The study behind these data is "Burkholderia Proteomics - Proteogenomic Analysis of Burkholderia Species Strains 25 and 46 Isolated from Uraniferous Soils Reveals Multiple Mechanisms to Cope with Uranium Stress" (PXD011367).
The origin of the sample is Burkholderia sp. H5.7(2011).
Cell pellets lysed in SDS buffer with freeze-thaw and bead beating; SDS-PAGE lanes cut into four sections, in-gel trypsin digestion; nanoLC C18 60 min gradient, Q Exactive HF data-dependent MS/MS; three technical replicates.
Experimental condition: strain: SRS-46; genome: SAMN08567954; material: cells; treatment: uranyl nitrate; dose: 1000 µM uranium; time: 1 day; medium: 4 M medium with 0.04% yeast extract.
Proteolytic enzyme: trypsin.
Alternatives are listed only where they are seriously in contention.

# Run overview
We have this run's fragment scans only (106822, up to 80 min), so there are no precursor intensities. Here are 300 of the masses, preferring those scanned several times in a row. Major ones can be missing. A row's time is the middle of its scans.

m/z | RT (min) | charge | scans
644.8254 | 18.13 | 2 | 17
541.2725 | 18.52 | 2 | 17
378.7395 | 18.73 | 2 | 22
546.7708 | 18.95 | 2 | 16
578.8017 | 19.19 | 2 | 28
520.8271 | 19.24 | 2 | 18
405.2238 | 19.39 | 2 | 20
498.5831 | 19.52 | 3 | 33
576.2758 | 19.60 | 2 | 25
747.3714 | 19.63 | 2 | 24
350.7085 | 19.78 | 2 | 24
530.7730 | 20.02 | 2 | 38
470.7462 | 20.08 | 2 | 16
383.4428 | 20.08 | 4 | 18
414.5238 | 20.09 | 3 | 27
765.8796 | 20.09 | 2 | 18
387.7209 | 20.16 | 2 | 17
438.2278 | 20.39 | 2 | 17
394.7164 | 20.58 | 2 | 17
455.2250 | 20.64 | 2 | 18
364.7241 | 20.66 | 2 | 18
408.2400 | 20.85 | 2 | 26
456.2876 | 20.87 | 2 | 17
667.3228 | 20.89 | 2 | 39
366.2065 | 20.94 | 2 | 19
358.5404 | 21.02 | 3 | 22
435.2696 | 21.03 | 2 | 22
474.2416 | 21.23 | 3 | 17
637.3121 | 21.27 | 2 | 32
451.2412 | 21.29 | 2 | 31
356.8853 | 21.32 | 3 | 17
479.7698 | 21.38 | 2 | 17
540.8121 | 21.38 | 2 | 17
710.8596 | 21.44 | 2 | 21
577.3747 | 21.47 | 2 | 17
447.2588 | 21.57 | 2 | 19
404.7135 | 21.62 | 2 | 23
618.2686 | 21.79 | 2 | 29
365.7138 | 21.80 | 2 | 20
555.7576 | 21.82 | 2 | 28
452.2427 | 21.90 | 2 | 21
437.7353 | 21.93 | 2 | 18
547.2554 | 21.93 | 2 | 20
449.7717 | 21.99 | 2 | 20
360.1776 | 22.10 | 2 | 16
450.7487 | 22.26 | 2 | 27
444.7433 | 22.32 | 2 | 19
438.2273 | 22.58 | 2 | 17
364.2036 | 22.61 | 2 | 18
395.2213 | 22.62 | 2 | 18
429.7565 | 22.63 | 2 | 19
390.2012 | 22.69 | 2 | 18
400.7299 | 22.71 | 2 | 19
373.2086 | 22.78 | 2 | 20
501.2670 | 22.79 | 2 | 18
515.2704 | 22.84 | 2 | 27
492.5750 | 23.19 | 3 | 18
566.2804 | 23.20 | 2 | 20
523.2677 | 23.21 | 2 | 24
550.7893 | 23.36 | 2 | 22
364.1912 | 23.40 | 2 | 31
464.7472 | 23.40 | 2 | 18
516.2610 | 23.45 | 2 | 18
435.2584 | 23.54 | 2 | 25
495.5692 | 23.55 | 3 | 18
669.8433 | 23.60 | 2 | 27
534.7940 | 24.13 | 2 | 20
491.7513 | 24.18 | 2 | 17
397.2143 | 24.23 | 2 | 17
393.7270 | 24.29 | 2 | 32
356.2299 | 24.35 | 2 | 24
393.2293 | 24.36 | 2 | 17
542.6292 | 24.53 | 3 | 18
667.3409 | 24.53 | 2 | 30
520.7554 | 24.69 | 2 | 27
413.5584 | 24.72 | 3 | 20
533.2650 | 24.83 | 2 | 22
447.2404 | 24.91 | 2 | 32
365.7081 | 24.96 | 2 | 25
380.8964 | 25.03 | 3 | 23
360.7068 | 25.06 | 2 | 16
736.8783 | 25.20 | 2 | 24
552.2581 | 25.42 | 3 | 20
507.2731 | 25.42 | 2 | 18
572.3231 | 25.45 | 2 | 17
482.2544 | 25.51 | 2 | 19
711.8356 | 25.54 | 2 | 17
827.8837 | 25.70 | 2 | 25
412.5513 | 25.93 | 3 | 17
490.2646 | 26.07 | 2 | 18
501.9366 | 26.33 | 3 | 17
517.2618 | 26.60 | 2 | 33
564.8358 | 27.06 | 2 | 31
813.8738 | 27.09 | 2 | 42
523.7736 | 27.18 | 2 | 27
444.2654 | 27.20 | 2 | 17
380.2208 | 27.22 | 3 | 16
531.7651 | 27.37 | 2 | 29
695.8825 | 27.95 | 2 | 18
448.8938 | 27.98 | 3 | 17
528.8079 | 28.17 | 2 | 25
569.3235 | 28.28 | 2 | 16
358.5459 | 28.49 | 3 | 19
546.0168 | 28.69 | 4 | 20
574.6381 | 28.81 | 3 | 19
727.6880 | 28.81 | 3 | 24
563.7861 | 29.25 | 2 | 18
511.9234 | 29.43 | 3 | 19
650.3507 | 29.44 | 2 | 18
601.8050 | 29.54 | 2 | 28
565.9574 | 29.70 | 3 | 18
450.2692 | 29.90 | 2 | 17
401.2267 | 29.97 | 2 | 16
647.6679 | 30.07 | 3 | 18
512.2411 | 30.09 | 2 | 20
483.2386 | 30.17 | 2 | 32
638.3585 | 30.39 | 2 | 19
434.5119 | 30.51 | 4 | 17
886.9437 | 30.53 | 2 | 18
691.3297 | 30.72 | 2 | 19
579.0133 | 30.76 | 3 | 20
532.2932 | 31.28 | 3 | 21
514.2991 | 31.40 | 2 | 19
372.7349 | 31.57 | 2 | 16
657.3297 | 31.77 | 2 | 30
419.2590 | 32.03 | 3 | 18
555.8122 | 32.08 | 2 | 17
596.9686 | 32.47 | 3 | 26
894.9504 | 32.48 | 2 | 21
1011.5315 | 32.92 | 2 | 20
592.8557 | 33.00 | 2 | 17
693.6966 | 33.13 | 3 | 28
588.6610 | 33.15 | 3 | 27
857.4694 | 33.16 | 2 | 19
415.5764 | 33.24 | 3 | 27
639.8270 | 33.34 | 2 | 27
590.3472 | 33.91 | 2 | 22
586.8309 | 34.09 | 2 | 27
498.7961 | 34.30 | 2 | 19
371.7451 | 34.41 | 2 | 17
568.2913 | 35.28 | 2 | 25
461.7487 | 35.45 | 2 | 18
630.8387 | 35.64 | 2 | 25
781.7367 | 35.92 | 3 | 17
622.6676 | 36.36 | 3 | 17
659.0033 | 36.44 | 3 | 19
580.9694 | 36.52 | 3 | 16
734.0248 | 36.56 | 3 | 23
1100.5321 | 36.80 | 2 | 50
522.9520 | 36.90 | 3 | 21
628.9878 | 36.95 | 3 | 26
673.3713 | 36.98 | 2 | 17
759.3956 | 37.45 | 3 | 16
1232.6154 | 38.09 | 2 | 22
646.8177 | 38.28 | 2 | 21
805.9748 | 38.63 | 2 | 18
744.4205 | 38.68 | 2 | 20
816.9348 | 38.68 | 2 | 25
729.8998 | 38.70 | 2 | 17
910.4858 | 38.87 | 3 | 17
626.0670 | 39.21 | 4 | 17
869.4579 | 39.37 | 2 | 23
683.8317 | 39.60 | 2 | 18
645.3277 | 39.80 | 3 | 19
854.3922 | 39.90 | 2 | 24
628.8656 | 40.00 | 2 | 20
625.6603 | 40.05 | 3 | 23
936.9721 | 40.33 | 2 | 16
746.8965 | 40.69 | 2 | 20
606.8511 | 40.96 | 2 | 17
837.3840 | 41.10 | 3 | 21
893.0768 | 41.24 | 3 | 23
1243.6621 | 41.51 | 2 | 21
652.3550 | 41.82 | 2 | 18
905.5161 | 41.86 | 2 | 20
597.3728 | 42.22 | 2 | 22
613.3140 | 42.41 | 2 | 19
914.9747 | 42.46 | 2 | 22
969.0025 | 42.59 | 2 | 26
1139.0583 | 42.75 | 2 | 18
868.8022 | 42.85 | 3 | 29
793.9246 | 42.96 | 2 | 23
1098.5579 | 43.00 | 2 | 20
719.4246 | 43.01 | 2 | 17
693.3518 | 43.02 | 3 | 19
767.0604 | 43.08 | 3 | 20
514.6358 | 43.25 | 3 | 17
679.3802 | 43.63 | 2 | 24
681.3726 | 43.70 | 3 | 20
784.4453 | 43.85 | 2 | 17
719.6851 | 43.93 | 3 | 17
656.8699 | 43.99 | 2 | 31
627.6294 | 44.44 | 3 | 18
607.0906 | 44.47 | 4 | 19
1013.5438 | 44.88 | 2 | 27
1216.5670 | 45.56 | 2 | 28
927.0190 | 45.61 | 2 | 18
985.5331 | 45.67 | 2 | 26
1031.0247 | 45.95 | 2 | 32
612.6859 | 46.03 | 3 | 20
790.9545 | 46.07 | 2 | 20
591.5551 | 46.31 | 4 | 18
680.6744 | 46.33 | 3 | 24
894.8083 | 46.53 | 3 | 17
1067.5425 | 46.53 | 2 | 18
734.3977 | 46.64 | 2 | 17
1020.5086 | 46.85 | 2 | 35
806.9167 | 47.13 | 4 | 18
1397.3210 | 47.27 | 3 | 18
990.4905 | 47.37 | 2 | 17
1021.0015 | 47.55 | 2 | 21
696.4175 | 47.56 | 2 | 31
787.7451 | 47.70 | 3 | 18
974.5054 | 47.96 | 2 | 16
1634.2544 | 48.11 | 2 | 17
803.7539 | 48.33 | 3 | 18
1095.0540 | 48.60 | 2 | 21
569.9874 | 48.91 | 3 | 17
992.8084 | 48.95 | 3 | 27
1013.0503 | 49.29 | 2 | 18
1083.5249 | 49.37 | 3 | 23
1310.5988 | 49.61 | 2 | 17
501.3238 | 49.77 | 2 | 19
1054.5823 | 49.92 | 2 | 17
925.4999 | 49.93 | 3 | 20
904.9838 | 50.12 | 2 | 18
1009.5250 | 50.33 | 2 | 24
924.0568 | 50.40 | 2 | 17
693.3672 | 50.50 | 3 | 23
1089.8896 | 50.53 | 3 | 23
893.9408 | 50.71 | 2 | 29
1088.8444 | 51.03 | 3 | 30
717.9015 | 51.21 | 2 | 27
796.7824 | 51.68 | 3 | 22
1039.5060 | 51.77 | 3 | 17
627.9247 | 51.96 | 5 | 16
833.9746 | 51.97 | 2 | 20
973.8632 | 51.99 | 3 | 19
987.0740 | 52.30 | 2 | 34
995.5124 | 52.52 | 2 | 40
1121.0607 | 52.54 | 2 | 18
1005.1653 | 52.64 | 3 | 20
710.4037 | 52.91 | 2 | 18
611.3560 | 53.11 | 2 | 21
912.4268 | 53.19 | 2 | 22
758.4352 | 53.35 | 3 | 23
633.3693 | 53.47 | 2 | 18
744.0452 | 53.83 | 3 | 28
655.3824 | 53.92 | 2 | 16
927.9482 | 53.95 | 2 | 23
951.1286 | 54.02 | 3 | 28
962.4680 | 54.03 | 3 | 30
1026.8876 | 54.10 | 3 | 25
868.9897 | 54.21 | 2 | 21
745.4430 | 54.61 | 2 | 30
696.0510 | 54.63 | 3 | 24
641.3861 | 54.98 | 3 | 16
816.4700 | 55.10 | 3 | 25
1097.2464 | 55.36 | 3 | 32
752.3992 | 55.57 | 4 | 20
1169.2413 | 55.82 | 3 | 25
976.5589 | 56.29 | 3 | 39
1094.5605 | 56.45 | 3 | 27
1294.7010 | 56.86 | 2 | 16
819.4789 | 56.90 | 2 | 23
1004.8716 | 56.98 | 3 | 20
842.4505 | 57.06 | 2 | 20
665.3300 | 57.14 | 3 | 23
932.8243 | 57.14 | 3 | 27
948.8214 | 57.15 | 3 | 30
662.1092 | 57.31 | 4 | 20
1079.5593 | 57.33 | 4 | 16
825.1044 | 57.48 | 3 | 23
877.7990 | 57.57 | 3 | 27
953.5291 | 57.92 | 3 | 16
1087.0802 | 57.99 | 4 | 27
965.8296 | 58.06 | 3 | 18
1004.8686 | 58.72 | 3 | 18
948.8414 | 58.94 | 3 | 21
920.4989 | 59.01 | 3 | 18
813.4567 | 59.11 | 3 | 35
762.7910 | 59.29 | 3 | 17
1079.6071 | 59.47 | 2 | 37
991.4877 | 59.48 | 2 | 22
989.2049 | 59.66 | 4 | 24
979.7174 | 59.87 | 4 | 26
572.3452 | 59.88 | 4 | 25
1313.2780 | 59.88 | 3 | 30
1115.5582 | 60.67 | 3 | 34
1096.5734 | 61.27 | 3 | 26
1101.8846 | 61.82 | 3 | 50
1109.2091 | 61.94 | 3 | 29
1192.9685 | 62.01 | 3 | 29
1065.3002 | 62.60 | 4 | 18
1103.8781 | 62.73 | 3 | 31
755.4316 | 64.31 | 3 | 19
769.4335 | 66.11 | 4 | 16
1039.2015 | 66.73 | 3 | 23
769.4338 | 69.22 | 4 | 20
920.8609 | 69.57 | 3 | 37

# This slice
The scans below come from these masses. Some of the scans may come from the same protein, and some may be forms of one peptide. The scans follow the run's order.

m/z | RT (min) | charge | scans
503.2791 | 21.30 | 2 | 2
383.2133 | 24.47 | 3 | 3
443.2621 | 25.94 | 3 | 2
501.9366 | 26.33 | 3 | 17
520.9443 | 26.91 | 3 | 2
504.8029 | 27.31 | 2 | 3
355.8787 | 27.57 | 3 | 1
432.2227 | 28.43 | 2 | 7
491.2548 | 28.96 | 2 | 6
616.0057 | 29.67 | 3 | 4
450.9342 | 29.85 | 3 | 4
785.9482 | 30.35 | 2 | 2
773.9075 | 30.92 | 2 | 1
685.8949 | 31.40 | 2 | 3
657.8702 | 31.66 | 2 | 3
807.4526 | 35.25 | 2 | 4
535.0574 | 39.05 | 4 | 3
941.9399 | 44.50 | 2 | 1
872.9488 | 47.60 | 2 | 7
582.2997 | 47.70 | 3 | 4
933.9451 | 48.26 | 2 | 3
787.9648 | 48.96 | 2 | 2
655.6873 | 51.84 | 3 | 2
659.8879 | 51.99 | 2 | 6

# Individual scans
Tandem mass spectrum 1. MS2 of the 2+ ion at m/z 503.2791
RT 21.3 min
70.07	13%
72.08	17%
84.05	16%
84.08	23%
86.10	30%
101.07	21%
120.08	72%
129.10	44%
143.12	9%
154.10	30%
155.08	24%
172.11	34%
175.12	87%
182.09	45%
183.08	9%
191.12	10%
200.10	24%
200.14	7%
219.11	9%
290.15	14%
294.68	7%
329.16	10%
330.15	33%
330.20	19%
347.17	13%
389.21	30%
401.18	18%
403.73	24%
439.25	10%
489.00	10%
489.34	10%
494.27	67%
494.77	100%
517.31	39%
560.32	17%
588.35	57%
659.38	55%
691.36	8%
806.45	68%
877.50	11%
Ion assignments: 175.12 [y1 +R]; 290.15 [y2 +D]; 389.21 [y3 +V]; 517.31 [y4 +K]; 588.35 [y5 +A]; 294.68 [y5++]; 659.38 [y6 +A]; 330.20 [y6++]; 806.45 [y7 +F]; 403.73 [y7++]; 877.50 [y8 +A]; 439.25 [y8++]; 200.10 [b2 +QA]; 347.17 [b3 +F]; 182.09 [b2-H2O]; 183.08 [b2-NH3]; 329.16 [b3-H2O]; 330.15 [b3-NH3]; 401.18 [b4-NH3]; 101.07 [a1]; 172.11 [a2]; 494.27 [prec-H2O++]; 494.77 [prec-NH3++]; 191.12 [internal-AF-CO]; 200.14 [internal-AK]; 219.11 [internal-AF]; 72.08 [immonium V]; 84.05 [immonium Q-NH3]; 84.08 [immonium K-NH3]; 120.08 [immonium F]
Sequence: QAFAAKVDR
How sure: near certain, 99%
Not ruled out: none

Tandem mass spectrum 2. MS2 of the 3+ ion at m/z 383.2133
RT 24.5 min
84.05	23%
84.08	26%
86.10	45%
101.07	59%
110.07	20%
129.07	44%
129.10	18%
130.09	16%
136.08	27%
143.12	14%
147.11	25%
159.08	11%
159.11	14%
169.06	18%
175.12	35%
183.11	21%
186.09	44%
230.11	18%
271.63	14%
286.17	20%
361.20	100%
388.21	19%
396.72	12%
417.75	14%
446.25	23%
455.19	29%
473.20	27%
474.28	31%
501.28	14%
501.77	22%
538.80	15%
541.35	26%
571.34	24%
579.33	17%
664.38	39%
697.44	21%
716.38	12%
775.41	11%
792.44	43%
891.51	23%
Ion assignments: 147.11 [y1 +K]; 664.38 [y5]; 792.44 [y6 +Q]; 396.72 [y6++]; 891.51 [y7 +V]; 446.25 [y7++]; 538.80 [y9++ +GQ]; 129.07 [b2 +AG]; 129.10 [y1-H2O]; 130.09 [y1-NH3]; 775.41 [y6-NH3]; 388.21 [y6-NH3++]; 501.28 [y8-H2O++]; 501.77 [y8-NH3++]; 101.07 [a2]; 84.05 [immonium Q-NH3]; 84.08 [immonium K-NH3]
Sequence: AGQVQFRVDK
How sure: near certain, 99%
Not ruled out: none

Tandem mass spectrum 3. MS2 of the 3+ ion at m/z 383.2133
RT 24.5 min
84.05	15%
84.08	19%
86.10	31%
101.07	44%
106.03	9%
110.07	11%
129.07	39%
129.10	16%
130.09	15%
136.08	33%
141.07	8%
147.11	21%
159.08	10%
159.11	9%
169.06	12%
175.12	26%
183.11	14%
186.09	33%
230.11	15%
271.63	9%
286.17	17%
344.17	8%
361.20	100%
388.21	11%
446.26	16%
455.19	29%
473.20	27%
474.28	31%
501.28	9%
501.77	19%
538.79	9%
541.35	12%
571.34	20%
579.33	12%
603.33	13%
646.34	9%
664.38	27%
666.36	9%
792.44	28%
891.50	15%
Same precursor as scan 2 and at about the same time. Shared peaks include that scan's b2, y1, y5, y6, y7, y7++ and y9++.
Ion assignments: 147.11 [y1 +K]; 664.38 [y5]; 792.44 [y6 +Q]; 891.50 [y7 +V]; 446.26 [y7++]; 538.79 [y9++ +GQ]; 129.07 [b2 +AG]; 129.10 [y1-H2O]; 130.09 [y1-NH3]; 388.21 [y6-NH3++]; 501.28 [y8-H2O++]; 501.77 [y8-NH3++]; 101.07 [a2]; 84.05 [immonium Q-NH3]; 84.08 [immonium K-NH3]
Sequence: AGQVQFRVDK
How sure: near certain, 99%
Not ruled out: none

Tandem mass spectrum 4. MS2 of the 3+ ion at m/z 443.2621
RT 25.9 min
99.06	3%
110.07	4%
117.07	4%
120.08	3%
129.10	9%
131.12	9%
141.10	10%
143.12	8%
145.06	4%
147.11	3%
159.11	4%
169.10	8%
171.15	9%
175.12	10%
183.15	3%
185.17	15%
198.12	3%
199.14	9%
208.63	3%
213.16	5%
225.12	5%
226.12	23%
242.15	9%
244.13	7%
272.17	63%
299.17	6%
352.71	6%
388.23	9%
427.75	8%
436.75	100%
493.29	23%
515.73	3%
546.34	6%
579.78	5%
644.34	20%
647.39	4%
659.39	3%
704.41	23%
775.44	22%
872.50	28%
Ion assignments: 175.12 [y1 +R]; 546.34 [y5]; 647.39 [y6 +T]; 704.41 [y7 +G]; 352.71 [y7++]; 775.44 [y8 +A]; 388.23 [y8++]; 872.50 [y9 +P]; 436.75 [y9++]; 493.29 [y10++ +L]; 145.06 [b2 +GS]; 244.13 [b3 +V]; 427.75 [y9-H2O++]; 226.12 [b3-H2O]; 117.07 [a2]; 141.10 [internal-PA-CO]; 169.10 [internal-PA]; 171.15 [internal-VV-CO]; 185.17 [internal-VL-CO]; 199.14 [internal-VV]; 213.16 [internal-VL]
Sequence: GSVVLPAGTGKSVR
How sure: near certain, 99%
Not ruled out: none

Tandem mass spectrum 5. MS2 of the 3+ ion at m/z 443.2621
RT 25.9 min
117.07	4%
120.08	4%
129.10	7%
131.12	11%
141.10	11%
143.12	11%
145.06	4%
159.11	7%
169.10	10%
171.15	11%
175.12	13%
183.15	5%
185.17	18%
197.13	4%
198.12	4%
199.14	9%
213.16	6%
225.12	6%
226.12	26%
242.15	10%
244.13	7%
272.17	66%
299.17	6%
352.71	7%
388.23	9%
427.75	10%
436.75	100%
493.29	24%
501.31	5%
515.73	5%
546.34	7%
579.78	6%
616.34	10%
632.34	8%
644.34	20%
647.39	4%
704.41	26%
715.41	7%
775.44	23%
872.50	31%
Same precursor as scan 4 and at about the same time. Shared peaks include that scan's y6, y7, y7++, y8, y8++, y9, y9++ and y10++.
Ion assignments: 175.12 [y1 +R]; 546.34 [y5]; 647.39 [y6 +T]; 704.41 [y7 +G]; 352.71 [y7++]; 775.44 [y8 +A]; 388.23 [y8++]; 872.50 [y9 +P]; 436.75 [y9++]; 493.29 [y10++ +L]; 145.06 [b2 +GS]; 244.13 [b3 +V]; 427.75 [y9-H2O++]; 226.12 [b3-H2O]; 117.07 [a2]; 141.10 [internal-PA-CO]; 169.10 [internal-PA]; 171.15 [internal-VV-CO]; 185.17 [internal-VL-CO]; 199.14 [internal-VV]; 213.16 [internal-VL]
Sequence: GSVVLPAGTGKSVR
How sure: near certain, 99%
Not ruled out: none

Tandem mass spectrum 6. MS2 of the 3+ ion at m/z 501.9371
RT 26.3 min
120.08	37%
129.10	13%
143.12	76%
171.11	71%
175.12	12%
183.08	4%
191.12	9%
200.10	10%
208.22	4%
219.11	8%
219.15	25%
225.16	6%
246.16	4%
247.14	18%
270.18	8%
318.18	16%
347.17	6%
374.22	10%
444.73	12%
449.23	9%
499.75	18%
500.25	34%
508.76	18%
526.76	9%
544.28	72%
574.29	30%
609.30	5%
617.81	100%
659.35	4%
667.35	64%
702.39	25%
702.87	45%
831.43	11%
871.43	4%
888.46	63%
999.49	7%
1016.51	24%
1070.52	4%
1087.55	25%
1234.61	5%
Ion assignments: 175.12 [y1 +R]; 246.16 [y2 +A]; 374.22 [y3 +Q]; 574.29 [y5 +AE]; 702.39 [y6 +K]; 831.43 [y7 +E]; 888.46 [y8 +G]; 444.73 [y8++]; 1016.51 [y9 +Q]; 508.76 [y9++]; 1087.55 [y10 +A]; 544.28 [y10++]; 617.81 [y11++ +F]; 667.35 [y12++ +V]; 702.87 [y13++ +A]; 171.11 [b2 +VA]; 270.18 [b3 +V]; 871.43 [y8-NH3]; 999.49 [y9-NH3]; 499.75 [y9-H2O++]; 500.25 [y9-NH3++]; 1070.52 [y10-NH3]; 609.30 [y11-NH3++]; 143.12 [a2]; 191.12 [internal-FA-CO]; 200.10 [internal-AQ]; 219.11 [internal-FA]; 219.15 [internal-VF-CO]; 247.14 [internal-VF]; 318.18 [internal-AVF]; 347.17 [internal-FAQ]; 120.08 [immonium F]
Sequence: VAVFAQGEKAEQAR
How sure: near certain, 99%
Not ruled out: none

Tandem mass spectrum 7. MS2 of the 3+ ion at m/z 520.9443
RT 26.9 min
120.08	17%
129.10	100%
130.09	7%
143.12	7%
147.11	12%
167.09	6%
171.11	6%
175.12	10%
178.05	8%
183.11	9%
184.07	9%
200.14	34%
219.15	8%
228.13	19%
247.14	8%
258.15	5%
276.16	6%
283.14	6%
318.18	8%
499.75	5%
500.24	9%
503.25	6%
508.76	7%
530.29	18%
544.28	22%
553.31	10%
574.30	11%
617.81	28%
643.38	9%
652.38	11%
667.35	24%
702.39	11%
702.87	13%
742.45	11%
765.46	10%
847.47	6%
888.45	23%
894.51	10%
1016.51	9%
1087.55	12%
Against scan 6, the neutral mass is about 57.02 Da heavier. Shared peaks include that scan's y8, y9, y9++, y10, y10++, y11++, y12++ and y13++. Shifted by that mass: scan 6's b2 to 228.13.
Ion assignments: 175.12 [y1 +R]; 503.25 [y4 +EQA]; 574.30 [y5 +A]; 702.39 [y6 +K]; 888.45 [y8 +GE]; 1016.51 [y9 +Q]; 508.76 [y9++]; 1087.55 [y10 +A]; 544.28 [y10++]; 617.81 [y11++ +F]; 667.35 [y12++ +V]; 702.87 [y13++ +A]; 228.13 [b2 +[Carbamidomethyl]-VA]; 500.24 [y9-NH3++]; 129.10 [a1]; 200.14 [a2]; 143.12 [internal-AV-CO]; 171.11 [internal-AV]; 219.15 [internal-VF-CO]; 247.14 [internal-VF]; 258.15 [internal-EK]; 318.18 [internal-AVF]; 120.08 [immonium F]
Sequence: [Carbamidomethyl]-VAVFAQGEKAEQAR
How sure: likely, 80%
Not ruled out: another sequence or form [long shot, 20%]

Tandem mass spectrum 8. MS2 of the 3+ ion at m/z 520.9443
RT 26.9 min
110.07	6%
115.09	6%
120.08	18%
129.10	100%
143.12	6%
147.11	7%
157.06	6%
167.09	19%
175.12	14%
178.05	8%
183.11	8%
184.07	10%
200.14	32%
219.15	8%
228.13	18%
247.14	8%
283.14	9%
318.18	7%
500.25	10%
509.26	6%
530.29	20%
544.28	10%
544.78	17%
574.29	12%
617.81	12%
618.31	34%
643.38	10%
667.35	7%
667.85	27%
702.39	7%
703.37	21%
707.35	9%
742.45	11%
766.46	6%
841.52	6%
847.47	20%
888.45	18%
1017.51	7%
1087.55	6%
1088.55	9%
Compared with scan 6, the neutral mass is about 57.02 Da heavier. The peaks in common include that scan's y1, y5, y6, y8, y10, y10++, y11++ and y12++. Moved by the same mass: scan 6's b2 to 228.13.
Ion assignments: 175.12 [y1 +R]; 574.29 [y5]; 702.39 [y6 +K]; 888.45 [y8 +GE]; 1087.55 [y10 +AQ]; 544.28 [y10++]; 617.81 [y11++ +F]; 667.35 [y12++ +V]; 228.13 [b2 +[Carbamidomethyl]-VA]; 500.25 [y9-NH3++]; 129.10 [a1]; 200.14 [a2]; 219.15 [internal-VF-CO]; 247.14 [internal-VF]; 318.18 [internal-AVF]; 120.08 [immonium F]
Sequence: [Carbamidomethyl]-VAVFAQGEKAEQAR
How sure: likely, 65%
Not ruled out: another sequence or form [long shot, 35%]

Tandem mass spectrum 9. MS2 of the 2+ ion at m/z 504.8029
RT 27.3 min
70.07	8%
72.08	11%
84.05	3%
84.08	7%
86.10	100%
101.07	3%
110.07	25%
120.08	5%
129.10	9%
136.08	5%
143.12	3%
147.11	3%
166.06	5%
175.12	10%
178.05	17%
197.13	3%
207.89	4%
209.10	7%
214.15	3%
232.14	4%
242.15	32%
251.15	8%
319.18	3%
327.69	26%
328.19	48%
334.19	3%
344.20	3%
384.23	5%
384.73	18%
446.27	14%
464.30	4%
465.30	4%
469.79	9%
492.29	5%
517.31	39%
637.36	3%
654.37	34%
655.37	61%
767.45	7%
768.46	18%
Ion assignments: 175.12 [y1 +R]; 232.14 [y2 +G]; 446.27 [y4 +TI]; 517.31 [y5 +A]; 654.37 [y6 +H]; 327.69 [y6++]; 767.45 [y7 +I]; 384.23 [y7++]; 242.15 [b3 +AGI]; 492.29 [b5 +IH]; 101.07 [a2]; 214.15 [a3]; 209.10 [internal-HA]; 251.15 [internal-IH]; 86.10 [immonium L/I]; 110.07 [immonium H]
Sequence: AGIIHATIGR
How sure: near certain, 99%
Not ruled out: none

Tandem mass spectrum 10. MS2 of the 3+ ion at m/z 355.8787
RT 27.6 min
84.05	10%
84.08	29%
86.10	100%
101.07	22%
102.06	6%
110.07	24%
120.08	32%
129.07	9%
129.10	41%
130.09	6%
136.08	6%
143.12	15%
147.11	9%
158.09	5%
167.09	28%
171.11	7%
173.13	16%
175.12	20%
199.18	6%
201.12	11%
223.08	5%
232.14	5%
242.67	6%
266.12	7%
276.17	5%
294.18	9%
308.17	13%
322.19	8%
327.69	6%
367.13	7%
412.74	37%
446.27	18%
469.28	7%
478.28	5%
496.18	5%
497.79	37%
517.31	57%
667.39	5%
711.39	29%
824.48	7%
Against scan 9, this peptide measures about 57.02 Da heavier. Shared peaks include scan 9's y1, y2, y4 and y5. Moved by the same mass, divided by the ion's charge: that scan's y6 to 711.39, y7 to 824.48, y7++ to 412.74.
Ion assignments: 175.12 [y1 +R]; 232.14 [y2 +G]; 446.27 [y4 +TI]; 517.31 [y5 +A]; 711.39 [y6 +H[Carbamidomethyl]]; 824.48 [y7 +I]; 412.74 [y7++]; 469.28 [y8++ +I]; 497.79 [y9++ +G]; 129.07 [b2 +AG]; 158.09 [y1-NH3]; 101.07 [a2]; 143.12 [internal-GI-CO]; 171.11 [internal-GI]; 266.12 [internal-H[Carbamidomethyl]A]; 308.17 [internal-IH[Carbamidomethyl]]; 86.10 [immonium L/I]; 110.07 [immonium H]
Sequence: AGIIH[Carbamidomethyl]ATIGR
How sure: likely, 75%
Not ruled out: another sequence or form [long shot, 25%]

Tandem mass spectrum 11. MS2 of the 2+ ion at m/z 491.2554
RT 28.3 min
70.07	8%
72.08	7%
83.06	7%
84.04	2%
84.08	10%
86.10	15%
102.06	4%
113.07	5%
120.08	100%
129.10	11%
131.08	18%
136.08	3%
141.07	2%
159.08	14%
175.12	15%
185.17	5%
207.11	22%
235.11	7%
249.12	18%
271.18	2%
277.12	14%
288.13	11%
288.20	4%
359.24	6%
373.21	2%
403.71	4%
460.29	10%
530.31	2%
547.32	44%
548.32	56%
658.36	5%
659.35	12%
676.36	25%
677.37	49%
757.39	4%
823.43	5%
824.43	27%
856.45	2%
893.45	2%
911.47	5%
Ion assignments: 175.12 [y1 +R]; 288.20 [y2 +L]; 359.24 [y3 +A]; 460.29 [y4 +T]; 547.32 [y5 +S]; 676.36 [y6 +E]; 823.43 [y7 +F]; 159.08 [b2 +AS]; 271.18 [y2-NH3]; 658.36 [y6-H2O]; 141.07 [b2-H2O]; 288.13 [b3-H2O]; 131.08 [a2]; 207.11 [internal-SF-CO]; 235.11 [internal-SF]; 249.12 [internal-FE-CO]; 277.12 [internal-FE]; 373.21 [internal-STAL]; 84.04 [immonium E-H2O]; 86.10 [immonium L/I]; 102.06 [immonium E]; 120.08 [immonium F]
Sequence: ASFESTALR
How sure: near certain, 99%
Not ruled out: none

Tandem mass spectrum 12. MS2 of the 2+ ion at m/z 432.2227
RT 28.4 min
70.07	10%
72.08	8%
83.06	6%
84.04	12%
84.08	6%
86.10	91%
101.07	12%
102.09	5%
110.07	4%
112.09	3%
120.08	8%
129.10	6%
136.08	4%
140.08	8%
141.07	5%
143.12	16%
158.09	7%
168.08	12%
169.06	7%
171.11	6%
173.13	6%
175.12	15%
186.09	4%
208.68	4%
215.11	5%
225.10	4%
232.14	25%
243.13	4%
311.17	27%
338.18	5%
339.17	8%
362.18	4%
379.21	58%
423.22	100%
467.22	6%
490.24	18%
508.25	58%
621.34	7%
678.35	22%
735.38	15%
Ion assignments: 175.12 [y1 +R]; 232.14 [y2 +G]; 379.21 [y3 +F]; 508.25 [y4 +E]; 621.34 [y5 +L]; 311.17 [y5++]; 678.35 [y6 +G]; 735.38 [y7 +G]; 186.09 [b2 +QG]; 362.18 [y3-NH3]; 490.24 [y4-H2O]; 168.08 [b2-H2O]; 169.06 [b2-NH3]; 225.10 [b3-H2O]; 338.18 [b4-H2O]; 339.17 [b4-NH3]; 467.22 [b5-H2O]; 101.07 [a1]; 158.09 [a2]; 215.11 [a3]; 423.22 [prec-H2O++]; 143.12 [internal-GL-CO]; 171.11 [internal-GL]; 243.13 [internal-LE]; 84.04 [immonium E-H2O]; 86.10 [immonium L/I]; 112.09 [immonium R-NH3]; 120.08 [immonium F]
Sequence: QGGLEFGR
How sure: near certain, 99%
Not ruled out: none

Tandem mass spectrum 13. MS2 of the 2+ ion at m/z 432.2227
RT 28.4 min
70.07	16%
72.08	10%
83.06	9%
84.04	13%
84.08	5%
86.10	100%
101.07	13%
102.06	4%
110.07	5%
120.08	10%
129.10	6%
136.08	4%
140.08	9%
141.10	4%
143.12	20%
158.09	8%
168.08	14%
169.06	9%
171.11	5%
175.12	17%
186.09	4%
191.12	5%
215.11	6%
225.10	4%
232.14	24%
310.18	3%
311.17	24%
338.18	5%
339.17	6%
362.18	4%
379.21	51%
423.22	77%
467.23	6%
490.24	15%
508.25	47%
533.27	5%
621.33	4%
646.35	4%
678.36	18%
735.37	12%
Same precursor as scan 12 and at about the same time. Shared peaks include that scan's y1, y2, y3, y4, y5, y5++, y6 and y7.
Ion assignments: 175.12 [y1 +R]; 232.14 [y2 +G]; 379.21 [y3 +F]; 508.25 [y4 +E]; 621.33 [y5 +L]; 311.17 [y5++]; 678.36 [y6 +G]; 735.37 [y7 +G]; 186.09 [b2 +QG]; 362.18 [y3-NH3]; 490.24 [y4-H2O]; 168.08 [b2-H2O]; 169.06 [b2-NH3]; 225.10 [b3-H2O]; 338.18 [b4-H2O]; 339.17 [b4-NH3]; 467.23 [b5-H2O]; 101.07 [a1]; 158.09 [a2]; 215.11 [a3]; 423.22 [prec-H2O++]; 143.12 [internal-GL-CO]; 171.11 [internal-GL]; 84.04 [immonium E-H2O]; 86.10 [immonium L/I]; 102.06 [immonium E]; 120.08 [immonium F]
Sequence: QGGLEFGR
How sure: near certain, 99%
Not ruled out: none

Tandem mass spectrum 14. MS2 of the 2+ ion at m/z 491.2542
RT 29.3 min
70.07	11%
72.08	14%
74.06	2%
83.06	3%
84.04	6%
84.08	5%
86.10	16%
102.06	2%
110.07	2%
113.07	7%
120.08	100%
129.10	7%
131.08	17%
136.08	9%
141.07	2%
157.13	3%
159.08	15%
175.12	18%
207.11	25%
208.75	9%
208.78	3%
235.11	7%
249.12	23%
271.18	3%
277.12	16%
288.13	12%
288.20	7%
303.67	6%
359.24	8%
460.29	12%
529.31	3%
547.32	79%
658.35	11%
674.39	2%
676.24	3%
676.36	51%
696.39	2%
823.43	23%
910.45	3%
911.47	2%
Same precursor as scan 11. Shared peaks include scan 11's b2, y1, y2, y3, y4, y5, y6 and y7.
Ion assignments: 175.12 [y1 +R]; 288.20 [y2 +L]; 359.24 [y3 +A]; 460.29 [y4 +T]; 547.32 [y5 +S]; 676.36 [y6 +E]; 823.43 [y7 +F]; 159.08 [b2 +AS]; 271.18 [y2-NH3]; 529.31 [y5-H2O]; 658.35 [y6-H2O]; 141.07 [b2-H2O]; 288.13 [b3-H2O]; 131.08 [a2]; 207.11 [internal-SF-CO]; 235.11 [internal-SF]; 249.12 [internal-FE-CO]; 277.12 [internal-FE]; 74.06 [immonium T]; 84.04 [immonium E-H2O]; 86.10 [immonium L/I]; 102.06 [immonium E]; 120.08 [immonium F]
Sequence: ASFESTALR
How sure: near certain, 99%
Not ruled out: none

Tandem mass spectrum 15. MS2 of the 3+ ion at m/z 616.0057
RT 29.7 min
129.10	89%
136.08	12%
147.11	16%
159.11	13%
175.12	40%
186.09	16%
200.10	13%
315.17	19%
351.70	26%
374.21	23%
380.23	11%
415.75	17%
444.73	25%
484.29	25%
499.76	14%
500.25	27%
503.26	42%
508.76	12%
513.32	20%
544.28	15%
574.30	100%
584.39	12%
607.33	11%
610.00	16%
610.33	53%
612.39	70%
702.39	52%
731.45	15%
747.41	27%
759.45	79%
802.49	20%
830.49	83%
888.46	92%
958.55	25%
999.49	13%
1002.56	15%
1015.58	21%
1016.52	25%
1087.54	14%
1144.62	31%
Compared with scan 6, this peptide measures about 342.21 Da heavier. The peaks in common include that scan's y5, y6, y8, y8++, y9, y9++, y10 and y10++. Shifted by that mass: scan 6's b2 to 513.32 (b5 here), b3 to 612.39 (b6 here).
Ion assignments: 175.12 [y1 +R]; 374.21 [y3 +QA]; 503.26 [y4 +E]; 574.30 [y5 +A]; 702.39 [y6 +K]; 351.70 [y6++]; 888.46 [y8 +GE]; 444.73 [y8++]; 1016.52 [y9 +Q]; 508.76 [y9++]; 1087.54 [y10 +A]; 544.28 [y10++]; 513.32 [b5]; 612.39 [b6 +V]; 759.45 [b7 +F]; 380.23 [b7++]; 830.49 [b8 +A]; 415.75 [b8++]; 958.55 [b9 +Q]; 1015.58 [b10 +G]; 1144.62 [b11 +E]; 999.49 [y9-NH3]; 499.76 [y9-H2O++]; 500.25 [y9-NH3++]; 159.11 [a2]; 584.39 [a6]; 802.49 [a8]; 610.00 [prec-H2O+++]; 610.33 [prec-NH3+++]; 186.09 [internal-QG]; 200.10 [internal-AQ]; 315.17 [internal-GEK]
Sequence: SVRVAVFAQGEKAEQAR
How sure: near certain, 99%
Not ruled out: none

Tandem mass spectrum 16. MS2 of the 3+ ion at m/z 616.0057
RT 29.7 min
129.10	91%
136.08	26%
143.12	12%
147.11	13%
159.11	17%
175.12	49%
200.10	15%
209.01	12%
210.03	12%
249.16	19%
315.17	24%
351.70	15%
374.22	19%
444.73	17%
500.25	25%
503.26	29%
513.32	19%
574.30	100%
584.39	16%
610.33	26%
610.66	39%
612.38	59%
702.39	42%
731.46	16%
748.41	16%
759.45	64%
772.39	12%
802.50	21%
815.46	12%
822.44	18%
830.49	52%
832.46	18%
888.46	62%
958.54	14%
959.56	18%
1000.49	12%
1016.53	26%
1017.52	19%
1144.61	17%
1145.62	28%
Same precursor as scan 15 and at about the same time. Recurring here: scan 15's y1, y3, y4, y5, y6, y6++, y8 and y8++.
Ion assignments: 175.12 [y1 +R]; 374.22 [y3 +QA]; 503.26 [y4 +E]; 574.30 [y5 +A]; 702.39 [y6 +K]; 351.70 [y6++]; 888.46 [y8 +GE]; 444.73 [y8++]; 513.32 [b5]; 612.38 [b6 +V]; 759.45 [b7 +F]; 830.49 [b8 +A]; 958.54 [b9 +Q]; 1144.61 [b11 +GE]; 500.25 [y9-NH3++]; 159.11 [a2]; 584.39 [a6]; 731.46 [a7]; 802.50 [a8]; 610.33 [prec-NH3+++]; 200.10 [internal-AQ]; 315.17 [internal-GEK]; 610.66 [prec-NH3+++ iso1]
Sequence: SVRVAVFAQGEKAEQAR
How sure: near certain, 99%
Not ruled out: none

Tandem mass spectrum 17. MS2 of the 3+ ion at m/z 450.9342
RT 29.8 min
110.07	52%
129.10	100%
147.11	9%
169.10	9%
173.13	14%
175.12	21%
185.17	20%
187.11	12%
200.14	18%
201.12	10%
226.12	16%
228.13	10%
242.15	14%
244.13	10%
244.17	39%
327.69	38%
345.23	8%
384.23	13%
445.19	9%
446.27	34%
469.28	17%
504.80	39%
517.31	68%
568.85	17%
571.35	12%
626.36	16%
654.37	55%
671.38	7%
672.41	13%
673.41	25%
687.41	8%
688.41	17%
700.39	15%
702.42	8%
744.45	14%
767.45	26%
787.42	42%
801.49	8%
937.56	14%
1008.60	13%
Against scan 9, this peptide measures about 342.19 Da heavier. The peaks in common include scan 9's y1, y4, y5, y6, y6++, y7 and y7++.
Ion assignments: 175.12 [y1 +R]; 345.23 [y3 +IG]; 446.27 [y4 +T]; 517.31 [y5 +A]; 654.37 [y6 +H]; 327.69 [y6++]; 767.45 [y7 +I]; 384.23 [y7++]; 937.56 [y9 +GI]; 469.28 [y9++]; 1008.60 [y10 +A]; 504.80 [y10++]; 568.85 [y11++ +K]; 626.36 [y12++ +D]; 187.11 [a2]; 200.14 [internal-KA]; 242.15 [internal-AGI]; 244.13 [internal-DK]; 110.07 [immonium H]
Sequence: VDKAGIIHATIGR
How sure: near certain, 99%
Not ruled out: none

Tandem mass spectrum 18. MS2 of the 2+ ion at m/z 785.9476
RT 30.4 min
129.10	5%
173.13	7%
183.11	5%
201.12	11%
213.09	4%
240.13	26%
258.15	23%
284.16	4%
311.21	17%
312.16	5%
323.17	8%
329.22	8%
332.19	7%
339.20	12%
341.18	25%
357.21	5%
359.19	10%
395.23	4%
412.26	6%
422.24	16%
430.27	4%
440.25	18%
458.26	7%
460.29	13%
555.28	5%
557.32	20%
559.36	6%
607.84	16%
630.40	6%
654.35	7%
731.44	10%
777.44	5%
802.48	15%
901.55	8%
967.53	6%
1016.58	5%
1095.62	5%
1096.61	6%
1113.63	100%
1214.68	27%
Ion assignments: 332.19 [y3 +NAK]; 460.29 [y4 +K]; 559.36 [y5 +V]; 630.40 [y6 +A]; 731.44 [y7 +T]; 802.48 [y8 +A]; 901.55 [y9 +V]; 1016.58 [y10 +D]; 1113.63 [y11 +P]; 557.32 [y11++]; 1214.68 [y12 +T]; 607.84 [y12++]; 258.15 [b3 +VGT]; 357.21 [b4 +V]; 458.26 [b5 +T]; 201.12 [y2-NH3]; 1095.62 [y11-H2O]; 240.13 [b3-H2O]; 339.20 [b4-H2O]; 440.25 [b5-H2O]; 129.10 [a2]; 329.22 [a4]; 430.27 [a5]; 213.09 [internal-PD]; 312.16 [internal-PDV]; 359.19 [internal-GTVT]; 555.28 [internal-PDVATA]
Sequence: VGTVTPDVATAVKNAK
How sure: near certain, 99%
Not ruled out: none

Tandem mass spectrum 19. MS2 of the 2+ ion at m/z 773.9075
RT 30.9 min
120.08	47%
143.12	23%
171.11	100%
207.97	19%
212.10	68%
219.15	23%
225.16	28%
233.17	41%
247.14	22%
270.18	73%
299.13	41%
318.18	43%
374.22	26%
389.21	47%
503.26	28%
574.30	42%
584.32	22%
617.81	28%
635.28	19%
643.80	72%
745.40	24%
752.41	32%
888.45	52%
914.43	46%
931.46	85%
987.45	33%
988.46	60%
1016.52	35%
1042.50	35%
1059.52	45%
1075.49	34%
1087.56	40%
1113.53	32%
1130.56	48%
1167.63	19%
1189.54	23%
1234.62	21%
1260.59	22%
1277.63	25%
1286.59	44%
Compared with scan 6, this peptide measures about 43.01 Da heavier. Recurring here: scan 6's b2, b3, y3 and y5. Shifted by that mass: that scan's y6 to 745.40, y8 to 931.46, y9 to 1059.52, y10 to 1130.56.
Ion assignments: 374.22 [y3 +QAR]; 503.26 [y4 +E]; 574.30 [y5 +A]; 745.40 [y6 +K[Carbamyl]]; 931.46 [y8 +GE]; 1059.52 [y9 +Q]; 1130.56 [y10 +A]; 1277.63 [y11 +F]; 171.11 [b2 +VA]; 270.18 [b3 +V]; 914.43 [y8-NH3]; 1042.50 [y9-NH3]; 1113.53 [y10-NH3]; 1260.59 [y11-NH3]; 143.12 [a2]; 219.15 [internal-VF-CO]; 247.14 [internal-VF]; 318.18 [internal-AVF]; 120.08 [immonium F]
Sequence: VAVFAQGEK[Carbamyl]AEQAR
How sure: very likely, 90%
Not ruled out: none

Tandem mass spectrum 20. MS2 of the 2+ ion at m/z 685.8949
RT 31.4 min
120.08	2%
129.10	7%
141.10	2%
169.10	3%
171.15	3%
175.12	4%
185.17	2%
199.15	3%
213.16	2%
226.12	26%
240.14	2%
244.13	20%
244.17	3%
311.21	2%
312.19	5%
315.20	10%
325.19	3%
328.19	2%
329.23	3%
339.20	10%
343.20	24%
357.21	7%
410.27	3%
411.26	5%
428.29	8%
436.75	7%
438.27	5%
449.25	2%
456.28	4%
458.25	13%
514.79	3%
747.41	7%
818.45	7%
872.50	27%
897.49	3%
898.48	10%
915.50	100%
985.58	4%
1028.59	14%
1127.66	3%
Ion assignments: 175.12 [y1 +R]; 747.41 [y7]; 818.45 [y8 +A]; 915.50 [y9 +P]; 458.25 [y9++]; 1028.59 [y10 +L]; 514.79 [y10++]; 1127.66 [y11 +V]; 244.13 [b3 +GSV]; 343.20 [b4 +V]; 456.28 [b5 +L]; 897.49 [y9-H2O]; 898.48 [y9-NH3]; 449.25 [y9-H2O++]; 226.12 [b3-H2O]; 325.19 [b4-H2O]; 438.27 [b5-H2O]; 315.20 [a4]; 428.29 [a5]; 141.10 [internal-PA-CO]; 169.10 [internal-PA]; 171.15 [internal-VV-CO]; 185.17 [internal-VL-CO]; 199.15 [internal-VV]; 213.16 [internal-VL]; 339.20 [internal-LPAG]
Sequence: GSVVLPAGTGK[Carbamyl]SVR
How sure: long shot, 35%
Not ruled out: another sequence or form [likely, 65%]

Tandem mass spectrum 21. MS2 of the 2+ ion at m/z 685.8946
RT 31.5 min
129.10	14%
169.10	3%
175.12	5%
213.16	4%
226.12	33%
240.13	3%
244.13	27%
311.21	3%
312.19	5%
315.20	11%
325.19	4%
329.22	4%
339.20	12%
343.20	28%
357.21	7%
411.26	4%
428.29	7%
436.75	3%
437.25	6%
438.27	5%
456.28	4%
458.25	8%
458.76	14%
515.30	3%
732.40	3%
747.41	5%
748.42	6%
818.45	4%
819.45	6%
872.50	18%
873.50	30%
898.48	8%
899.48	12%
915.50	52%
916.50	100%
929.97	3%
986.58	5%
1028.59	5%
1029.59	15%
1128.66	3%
Ion assignments: 175.12 [y1 +R]; 747.41 [y7]; 818.45 [y8 +A]; 915.50 [y9 +P]; 458.25 [y9++]; 1028.59 [y10 +L]; 244.13 [b3 +GSV]; 343.20 [b4 +V]; 456.28 [b5 +L]; 898.48 [y9-NH3]; 226.12 [b3-H2O]; 325.19 [b4-H2O]; 438.27 [b5-H2O]; 315.20 [a4]; 428.29 [a5]; 339.20 [internal-LPAG]
Sequence: GSVVLPAGTGK[Carbamyl]SVR
How sure: long shot, 35%
Not ruled out: another sequence or form [likely, 65%]

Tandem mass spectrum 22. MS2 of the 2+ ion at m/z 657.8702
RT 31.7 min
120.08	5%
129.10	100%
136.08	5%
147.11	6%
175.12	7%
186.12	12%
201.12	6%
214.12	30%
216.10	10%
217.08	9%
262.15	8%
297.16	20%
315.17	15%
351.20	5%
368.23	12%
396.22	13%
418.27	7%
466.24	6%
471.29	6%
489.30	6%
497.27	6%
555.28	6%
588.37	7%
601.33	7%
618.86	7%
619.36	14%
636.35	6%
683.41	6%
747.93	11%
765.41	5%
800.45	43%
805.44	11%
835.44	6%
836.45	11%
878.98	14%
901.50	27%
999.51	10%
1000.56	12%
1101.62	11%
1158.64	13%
Ion assignments: 147.11 [y1 +K]; 418.27 [y4 +TAV]; 489.30 [y5 +A]; 588.37 [y6 +V]; 800.45 [y8 +PD]; 901.50 [y9 +T]; 1000.56 [y10 +V]; 1101.62 [y11 +T]; 1158.64 [y12 +G]; 214.12 [b2 +[Carbamidomethyl]-VG]; 315.17 [b3 +T]; 471.29 [y5-H2O]; 297.16 [b3-H2O]; 396.22 [b4-H2O]; 497.27 [b5-H2O]; 129.10 [a1]; 186.12 [a2]; 201.12 [internal-TV]; 555.28 [internal-PDVATA]
Sequence: [Carbamidomethyl]-VGTVTPDVATAVK
How sure: very likely, 85%
Not ruled out: another sequence or form [long shot, 15%]

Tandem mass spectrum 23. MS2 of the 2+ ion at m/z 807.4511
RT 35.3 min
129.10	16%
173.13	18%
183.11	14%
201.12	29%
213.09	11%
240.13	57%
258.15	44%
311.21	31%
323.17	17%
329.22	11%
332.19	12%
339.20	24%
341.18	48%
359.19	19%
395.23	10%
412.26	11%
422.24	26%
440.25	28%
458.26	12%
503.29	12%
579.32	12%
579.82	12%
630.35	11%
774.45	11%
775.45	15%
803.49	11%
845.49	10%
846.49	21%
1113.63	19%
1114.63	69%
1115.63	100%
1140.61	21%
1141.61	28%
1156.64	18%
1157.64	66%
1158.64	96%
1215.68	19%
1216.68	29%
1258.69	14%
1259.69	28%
Ion assignments: 332.19 [y3 +NAK]; 503.29 [y4 +K[Carbamyl]]; 774.45 [y7 +TAV]; 845.49 [y8 +A]; 1156.64 [y11 +PDV]; 258.15 [b3 +VGT]; 458.26 [b5 +VT]; 201.12 [y2-NH3]; 240.13 [b3-H2O]; 339.20 [b4-H2O]; 440.25 [b5-H2O]; 129.10 [a2]; 359.19 [internal-GTVT]
Sequence: VGTVTPDVATAVK[Carbamyl]NAK
How sure: toss-up, 40%
Not ruled out: another sequence or form [toss-up, 60%]

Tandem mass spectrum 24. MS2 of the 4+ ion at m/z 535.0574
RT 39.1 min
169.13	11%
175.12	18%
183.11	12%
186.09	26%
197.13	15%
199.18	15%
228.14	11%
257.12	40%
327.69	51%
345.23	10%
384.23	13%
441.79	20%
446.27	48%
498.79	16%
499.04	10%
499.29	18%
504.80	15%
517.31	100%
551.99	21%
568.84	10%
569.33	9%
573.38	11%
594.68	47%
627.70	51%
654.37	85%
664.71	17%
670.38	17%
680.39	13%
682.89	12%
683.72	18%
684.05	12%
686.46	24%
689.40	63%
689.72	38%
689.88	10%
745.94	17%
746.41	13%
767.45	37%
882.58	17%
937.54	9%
Compared with scan 17, this peptide measures about 786.42 Da heavier. Recurring here: scan 17's y3, y4, y5, y6, y6++, y7, y7++ and y10++.
Ion assignments: 175.12 [y1 +R]; 345.23 [y3 +IG]; 446.27 [y4 +T]; 517.31 [y5 +A]; 654.37 [y6 +H]; 327.69 [y6++]; 767.45 [y7 +I]; 384.23 [y7++]; 504.80 [y10++ +AGI]; 551.99 [y15+++]; 594.68 [y16+++ +Q]; 627.70 [y17+++ +V]; 670.38 [y18+++ +Q]; 689.40 [y19+++ +G]; 257.12 [b3 +AGQ]; 186.09 [internal-GQ]; 228.14 [internal-QV]
Sequence: AGQVQFRVDKAGIIHATIGR
How sure: near certain, 99%
Not ruled out: none

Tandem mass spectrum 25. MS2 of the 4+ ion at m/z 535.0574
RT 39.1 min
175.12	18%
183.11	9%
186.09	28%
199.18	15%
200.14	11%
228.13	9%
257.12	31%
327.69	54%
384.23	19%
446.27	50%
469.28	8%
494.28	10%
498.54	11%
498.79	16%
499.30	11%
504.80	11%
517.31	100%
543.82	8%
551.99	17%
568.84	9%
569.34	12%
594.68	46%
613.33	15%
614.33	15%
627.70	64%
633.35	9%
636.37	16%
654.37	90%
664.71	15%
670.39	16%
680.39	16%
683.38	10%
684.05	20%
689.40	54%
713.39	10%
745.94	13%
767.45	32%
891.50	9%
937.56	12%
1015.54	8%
Same precursor as scan 24 and at about the same time. Recurring here: scan 24's y7, y7++, y10++, y15+++, y16+++, y17+++, y18+++ and y19+++.
Ion assignments: 175.12 [y1 +R]; 446.27 [y4 +TIG]; 517.31 [y5 +A]; 654.37 [y6 +H]; 327.69 [y6++]; 767.45 [y7 +I]; 384.23 [y7++]; 937.56 [y9 +GI]; 504.80 [y10++ +A]; 551.99 [y15+++]; 594.68 [y16+++ +Q]; 627.70 [y17+++ +V]; 670.39 [y18+++ +Q]; 689.40 [y19+++ +G]; 257.12 [b3 +AGQ]; 499.30 [y5-H2O]; 186.09 [internal-GQ]; 200.14 [internal-KA]; 228.13 [internal-QV]
Sequence: AGQVQFRVDKAGIIHATIGR
How sure: near certain, 99%
Not ruled out: none

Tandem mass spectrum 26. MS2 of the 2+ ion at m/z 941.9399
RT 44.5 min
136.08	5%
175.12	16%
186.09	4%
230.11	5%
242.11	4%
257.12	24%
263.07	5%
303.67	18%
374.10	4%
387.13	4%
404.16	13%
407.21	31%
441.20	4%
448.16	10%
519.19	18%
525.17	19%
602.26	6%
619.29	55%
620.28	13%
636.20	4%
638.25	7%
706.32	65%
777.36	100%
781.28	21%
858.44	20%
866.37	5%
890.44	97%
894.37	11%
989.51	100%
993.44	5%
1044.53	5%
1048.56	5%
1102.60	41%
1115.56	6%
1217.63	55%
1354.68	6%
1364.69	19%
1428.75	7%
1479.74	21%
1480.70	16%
Ion assignments: 175.12 [y1 +R]; 407.21 [y3 +TM]; 619.29 [y5 +PD]; 706.32 [y6 +S]; 777.36 [y7 +A]; 890.44 [y8 +I]; 989.51 [y9 +V]; 1102.60 [y10 +I]; 1217.63 [y11 +D]; 1364.69 [y12 +F]; 257.12 [b3 +AGQ]; 404.16 [b4 +M[Oxidation]]; 519.19 [b5 +D]; 781.28 [b7 +FD]; 894.37 [b8 +I]; 993.44 [b9 +V]; 602.26 [y5-NH3]; 387.13 [b4-NH3]; 866.37 [a8]; 186.09 [internal-GQ]; 263.07 [internal-M[Oxidation]D]; 525.17 [internal-M[Oxidation]DFD]
Sequence: AGQM[Oxidation]DFDIVIASPDTMR
How sure: near certain, 99%
Not ruled out: none

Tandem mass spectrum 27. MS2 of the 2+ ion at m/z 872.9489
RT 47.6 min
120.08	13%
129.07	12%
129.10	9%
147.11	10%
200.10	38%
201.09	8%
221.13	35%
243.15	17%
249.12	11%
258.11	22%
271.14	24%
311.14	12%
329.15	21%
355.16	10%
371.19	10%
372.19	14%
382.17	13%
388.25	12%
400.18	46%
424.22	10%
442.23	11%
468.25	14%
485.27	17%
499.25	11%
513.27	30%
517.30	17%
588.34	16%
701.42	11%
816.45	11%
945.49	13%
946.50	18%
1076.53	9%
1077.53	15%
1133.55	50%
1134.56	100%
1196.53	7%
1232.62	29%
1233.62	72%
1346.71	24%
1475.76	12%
Ion assignments: 147.11 [y1 +K]; 388.25 [y3 +QI]; 517.30 [y4 +E]; 588.34 [y5 +A]; 701.42 [y6 +L]; 816.45 [y7 +D]; 945.49 [y8 +E]; 1076.53 [y9 +M]; 1133.55 [y10 +G]; 1232.62 [y11 +V]; 200.10 [b3 +AAG]; 271.14 [b4 +A]; 400.18 [b5 +E]; 513.27 [b6 +I]; 129.10 [y1-H2O]; 382.17 [b5-H2O]; 243.15 [a4]; 372.19 [a5]; 485.27 [a6]; 258.11 [internal-GAE]; 311.14 [internal-AEQ-H2O]; 329.15 [internal-AEQ]; 442.23 [internal-LAEQ]
Sequence: AAGAEIVGMEDLAEQIK
How sure: near certain, 99%
Not ruled out: none

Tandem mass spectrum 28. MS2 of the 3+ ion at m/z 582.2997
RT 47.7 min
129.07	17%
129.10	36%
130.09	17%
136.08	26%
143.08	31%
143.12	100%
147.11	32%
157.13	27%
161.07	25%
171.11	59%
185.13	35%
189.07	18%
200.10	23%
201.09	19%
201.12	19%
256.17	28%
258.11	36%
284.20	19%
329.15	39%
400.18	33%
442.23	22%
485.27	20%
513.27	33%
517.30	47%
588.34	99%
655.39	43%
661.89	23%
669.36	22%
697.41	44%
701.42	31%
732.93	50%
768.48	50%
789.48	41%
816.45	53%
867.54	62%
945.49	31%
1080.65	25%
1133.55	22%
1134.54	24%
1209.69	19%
Same neutral mass as scan 27, in a different charge state and at about the same time. Recurring here: that scan's b6, y1, y4, y5, y6, y7, y8 and y10.
Ion assignments: 147.11 [y1 +K]; 517.30 [y4 +EQI]; 588.34 [y5 +A]; 701.42 [y6 +L]; 816.45 [y7 +D]; 945.49 [y8 +E]; 1133.55 [y10 +GM]; 143.08 [b2 +AA]; 200.10 [b3 +G]; 400.18 [b5 +AE]; 513.27 [b6 +I]; 669.36 [b8 +VG]; 129.10 [y1-H2O]; 130.09 [y1-NH3]; 485.27 [a6]; 258.11 [internal-GAE]; 329.15 [internal-AEQ]; 442.23 [internal-LAEQ]; 1134.54 [y10 iso1]
Sequence: AAGAEIVGMEDLAEQIK
How sure: near certain, 99%
Not ruled out: none

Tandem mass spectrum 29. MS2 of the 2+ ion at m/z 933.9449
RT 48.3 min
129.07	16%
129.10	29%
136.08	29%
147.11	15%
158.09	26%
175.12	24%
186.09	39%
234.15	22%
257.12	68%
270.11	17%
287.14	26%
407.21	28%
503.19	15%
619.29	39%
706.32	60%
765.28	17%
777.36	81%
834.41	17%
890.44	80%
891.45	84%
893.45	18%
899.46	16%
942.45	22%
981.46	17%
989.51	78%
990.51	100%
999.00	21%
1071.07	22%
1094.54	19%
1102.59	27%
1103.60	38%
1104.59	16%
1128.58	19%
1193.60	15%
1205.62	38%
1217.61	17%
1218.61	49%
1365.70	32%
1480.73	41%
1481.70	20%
Against scan 26, the neutral mass is about 15.99 Da lighter. Shared peaks include scan 26's y1, y3, y5, y6, y7, y8, y9 and y10. Shifted by that mass: scan 26's b5 to 503.19, b7 to 765.28.
Ion assignments: 175.12 [y1 +R]; 407.21 [y3 +TM]; 619.29 [y5 +PD]; 706.32 [y6 +S]; 777.36 [y7 +A]; 890.44 [y8 +I]; 989.51 [y9 +V]; 1102.59 [y10 +I]; 129.07 [b2 +AG]; 257.12 [b3 +Q]; 503.19 [b5 +MD]; 765.28 [b7 +FD]; 158.09 [y1-NH3]; 186.09 [internal-GQ]; 891.45 [y8 iso1]
Sequence: AGQMDFDIVIASPDTMR
How sure: near certain, 99%
Not ruled out: none

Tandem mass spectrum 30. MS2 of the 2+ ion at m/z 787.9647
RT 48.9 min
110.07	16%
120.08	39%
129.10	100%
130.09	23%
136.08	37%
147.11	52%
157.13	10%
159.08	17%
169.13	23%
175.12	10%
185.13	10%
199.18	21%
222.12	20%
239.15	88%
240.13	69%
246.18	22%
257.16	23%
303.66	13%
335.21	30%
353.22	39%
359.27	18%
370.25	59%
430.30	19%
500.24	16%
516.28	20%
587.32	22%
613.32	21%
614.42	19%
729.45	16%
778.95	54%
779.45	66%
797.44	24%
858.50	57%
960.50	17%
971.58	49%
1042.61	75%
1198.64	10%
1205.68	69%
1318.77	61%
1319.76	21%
Ion assignments: 147.11 [y1 +K]; 246.18 [y2 +V]; 359.27 [y3 +L]; 430.30 [y4 +A]; 614.42 [y6 +AL]; 729.45 [y7 +D]; 858.50 [y8 +E]; 971.58 [y9 +I]; 1042.61 [y10 +A]; 1205.68 [y11 +Y]; 1318.77 [y12 +L]; 257.16 [b2 +QK]; 370.25 [b3 +L]; 129.10 [y1-H2O]; 130.09 [y1-NH3]; 239.15 [b2-H2O]; 240.13 [b2-NH3]; 353.22 [b3-NH3]; 516.28 [b4-NH3]; 587.32 [b5-NH3]; 1198.64 [b11-H2O]; 778.95 [prec-H2O++]; 779.45 [prec-NH3++]; 157.13 [internal-AI-CO]; 185.13 [internal-AI]; 136.08 [immonium Y]
Sequence: QKLYAIEDALALVK
How sure: near certain, 99%
Not ruled out: none

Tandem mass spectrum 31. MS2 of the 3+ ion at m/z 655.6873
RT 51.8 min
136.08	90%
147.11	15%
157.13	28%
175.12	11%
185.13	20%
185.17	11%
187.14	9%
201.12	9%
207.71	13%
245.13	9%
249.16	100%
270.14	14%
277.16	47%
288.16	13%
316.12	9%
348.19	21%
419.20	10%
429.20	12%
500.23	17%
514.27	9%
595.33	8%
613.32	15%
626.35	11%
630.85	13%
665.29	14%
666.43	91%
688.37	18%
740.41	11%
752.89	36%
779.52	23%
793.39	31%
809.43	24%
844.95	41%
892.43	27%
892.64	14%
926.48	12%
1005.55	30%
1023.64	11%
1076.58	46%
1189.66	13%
Ion assignments: 147.11 [y1 +K]; 665.29 [y6]; 793.39 [y7 +K]; 1005.55 [y9 +LV]; 1076.58 [y10 +A]; 1189.66 [y11 +L]; 595.33 [y11++]; 630.85 [y12++ +A]; 688.37 [y13++ +D]; 752.89 [y14++ +E]; 809.43 [y15++ +I]; 844.95 [y16++ +A]; 926.48 [y17++ +Y]; 277.16 [b2 +LY]; 348.19 [b3 +A]; 201.12 [y2-NH3]; 288.16 [y3-NH3]; 249.16 [a2]; 157.13 [internal-AI-CO]; 185.13 [internal-AI]; 316.12 [internal-EDA]; 429.20 [internal-AIED]; 136.08 [immonium Y]
Sequence: LYAIEDALALVKEC[Carbamidomethyl]ASAK
How sure: near certain, 99%
Not ruled out: none

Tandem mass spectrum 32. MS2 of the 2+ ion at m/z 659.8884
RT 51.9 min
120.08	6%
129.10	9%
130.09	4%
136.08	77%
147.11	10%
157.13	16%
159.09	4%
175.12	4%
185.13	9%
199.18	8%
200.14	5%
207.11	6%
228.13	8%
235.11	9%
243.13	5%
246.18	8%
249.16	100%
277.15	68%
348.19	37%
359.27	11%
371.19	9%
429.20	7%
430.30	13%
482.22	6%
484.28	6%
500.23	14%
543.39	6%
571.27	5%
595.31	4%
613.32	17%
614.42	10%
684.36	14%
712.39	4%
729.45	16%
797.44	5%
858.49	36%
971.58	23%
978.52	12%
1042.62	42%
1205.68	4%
Compared with scan 30, this peptide measures about 256.15 Da lighter. Recurring here: that scan's y3, y4, y6, y7, y8, y9, y10 and y11.
Ion assignments: 147.11 [y1 +K]; 246.18 [y2 +V]; 359.27 [y3 +L]; 430.30 [y4 +A]; 543.39 [y5 +L]; 614.42 [y6 +A]; 729.45 [y7 +D]; 858.49 [y8 +E]; 971.58 [y9 +I]; 1042.62 [y10 +A]; 1205.68 [y11 +Y]; 277.15 [b2 +LY]; 348.19 [b3 +A]; 129.10 [y1-H2O]; 130.09 [y1-NH3]; 249.16 [a2]; 157.13 [internal-AI-CO]; 185.13 [internal-AI]; 207.11 [internal-YA-CO]; 235.11 [internal-YA]; 243.13 [internal-IE]; 371.19 [internal-DALA]; 429.20 [internal-AIED]; 136.08 [immonium Y]
Sequence: LYAIEDALALVK
How sure: near certain, 99%
Not ruled out: none

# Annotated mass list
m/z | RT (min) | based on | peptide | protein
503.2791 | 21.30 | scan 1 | QAFAAKVDR | rplA
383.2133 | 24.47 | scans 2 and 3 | AGQVQFRVDK | rplA
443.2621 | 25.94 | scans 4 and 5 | GSVVLPAGTGKSVR | rplA
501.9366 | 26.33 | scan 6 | VAVFAQGEKAEQAR | rplA
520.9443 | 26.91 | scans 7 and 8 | [Carbamidomethyl]-VAVFAQGEKAEQAR (uncertain) | rplA, if the peptide is right
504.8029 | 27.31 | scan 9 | AGIIHATIGR | rplA
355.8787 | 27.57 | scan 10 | AGIIH[Carbamidomethyl]ATIGR (uncertain) | rplA, if the peptide is right
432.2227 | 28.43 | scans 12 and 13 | QGGLEFGR | Porin (A0A1B4LDF7)
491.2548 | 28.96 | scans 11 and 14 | ASFESTALR | rplA
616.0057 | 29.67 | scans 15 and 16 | SVRVAVFAQGEKAEQAR | rplA
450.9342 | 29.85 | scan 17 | VDKAGIIHATIGR | rplA
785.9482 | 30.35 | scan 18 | VGTVTPDVATAVKNAK | rplA
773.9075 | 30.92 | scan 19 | VAVFAQGEK[Carbamyl]AEQAR | rplA
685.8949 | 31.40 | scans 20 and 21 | GSVVLPAGTGK[Carbamyl]SVR (only a guess) | rplA, if the peptide is right
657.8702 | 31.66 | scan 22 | [Carbamidomethyl]-VGTVTPDVATAVK | rplA
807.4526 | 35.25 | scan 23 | VGTVTPDVATAVK[Carbamyl]NAK (only a guess) | rplA, if the peptide is right
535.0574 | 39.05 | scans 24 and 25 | AGQVQFRVDKAGIIHATIGR | rplA
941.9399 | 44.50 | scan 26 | AGQM[Oxidation]DFDIVIASPDTMR | rplA
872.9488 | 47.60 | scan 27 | AAGAEIVGMEDLAEQIK | rplA
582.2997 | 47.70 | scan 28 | AAGAEIVGMEDLAEQIK | rplA
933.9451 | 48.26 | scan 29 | AGQMDFDIVIASPDTMR | rplA
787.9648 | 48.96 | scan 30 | QKLYAIEDALALVK | rplA
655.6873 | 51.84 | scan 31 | LYAIEDALALVKEC[Carbamidomethyl]ASAK | rplA
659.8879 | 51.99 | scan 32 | LYAIEDALALVK | rplA

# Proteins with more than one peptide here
- Scans 1, 2, 3, 4, 5, 6, 9, 11, 14, 15, 16, 17, 18, 19, 22, 24, 25, 26, 27, 28, 29, 30, 31 and 32: 16 peptides of Large ribosomal subunit protein uL1 (rplA, A0AB74D9C5, Burkholderia ubonensis). These scans cover residues 9-37, 61-122 and 142-186 of its 232 residues. Scans 7, 8, 10, 20, 21 and 23 may belong here too.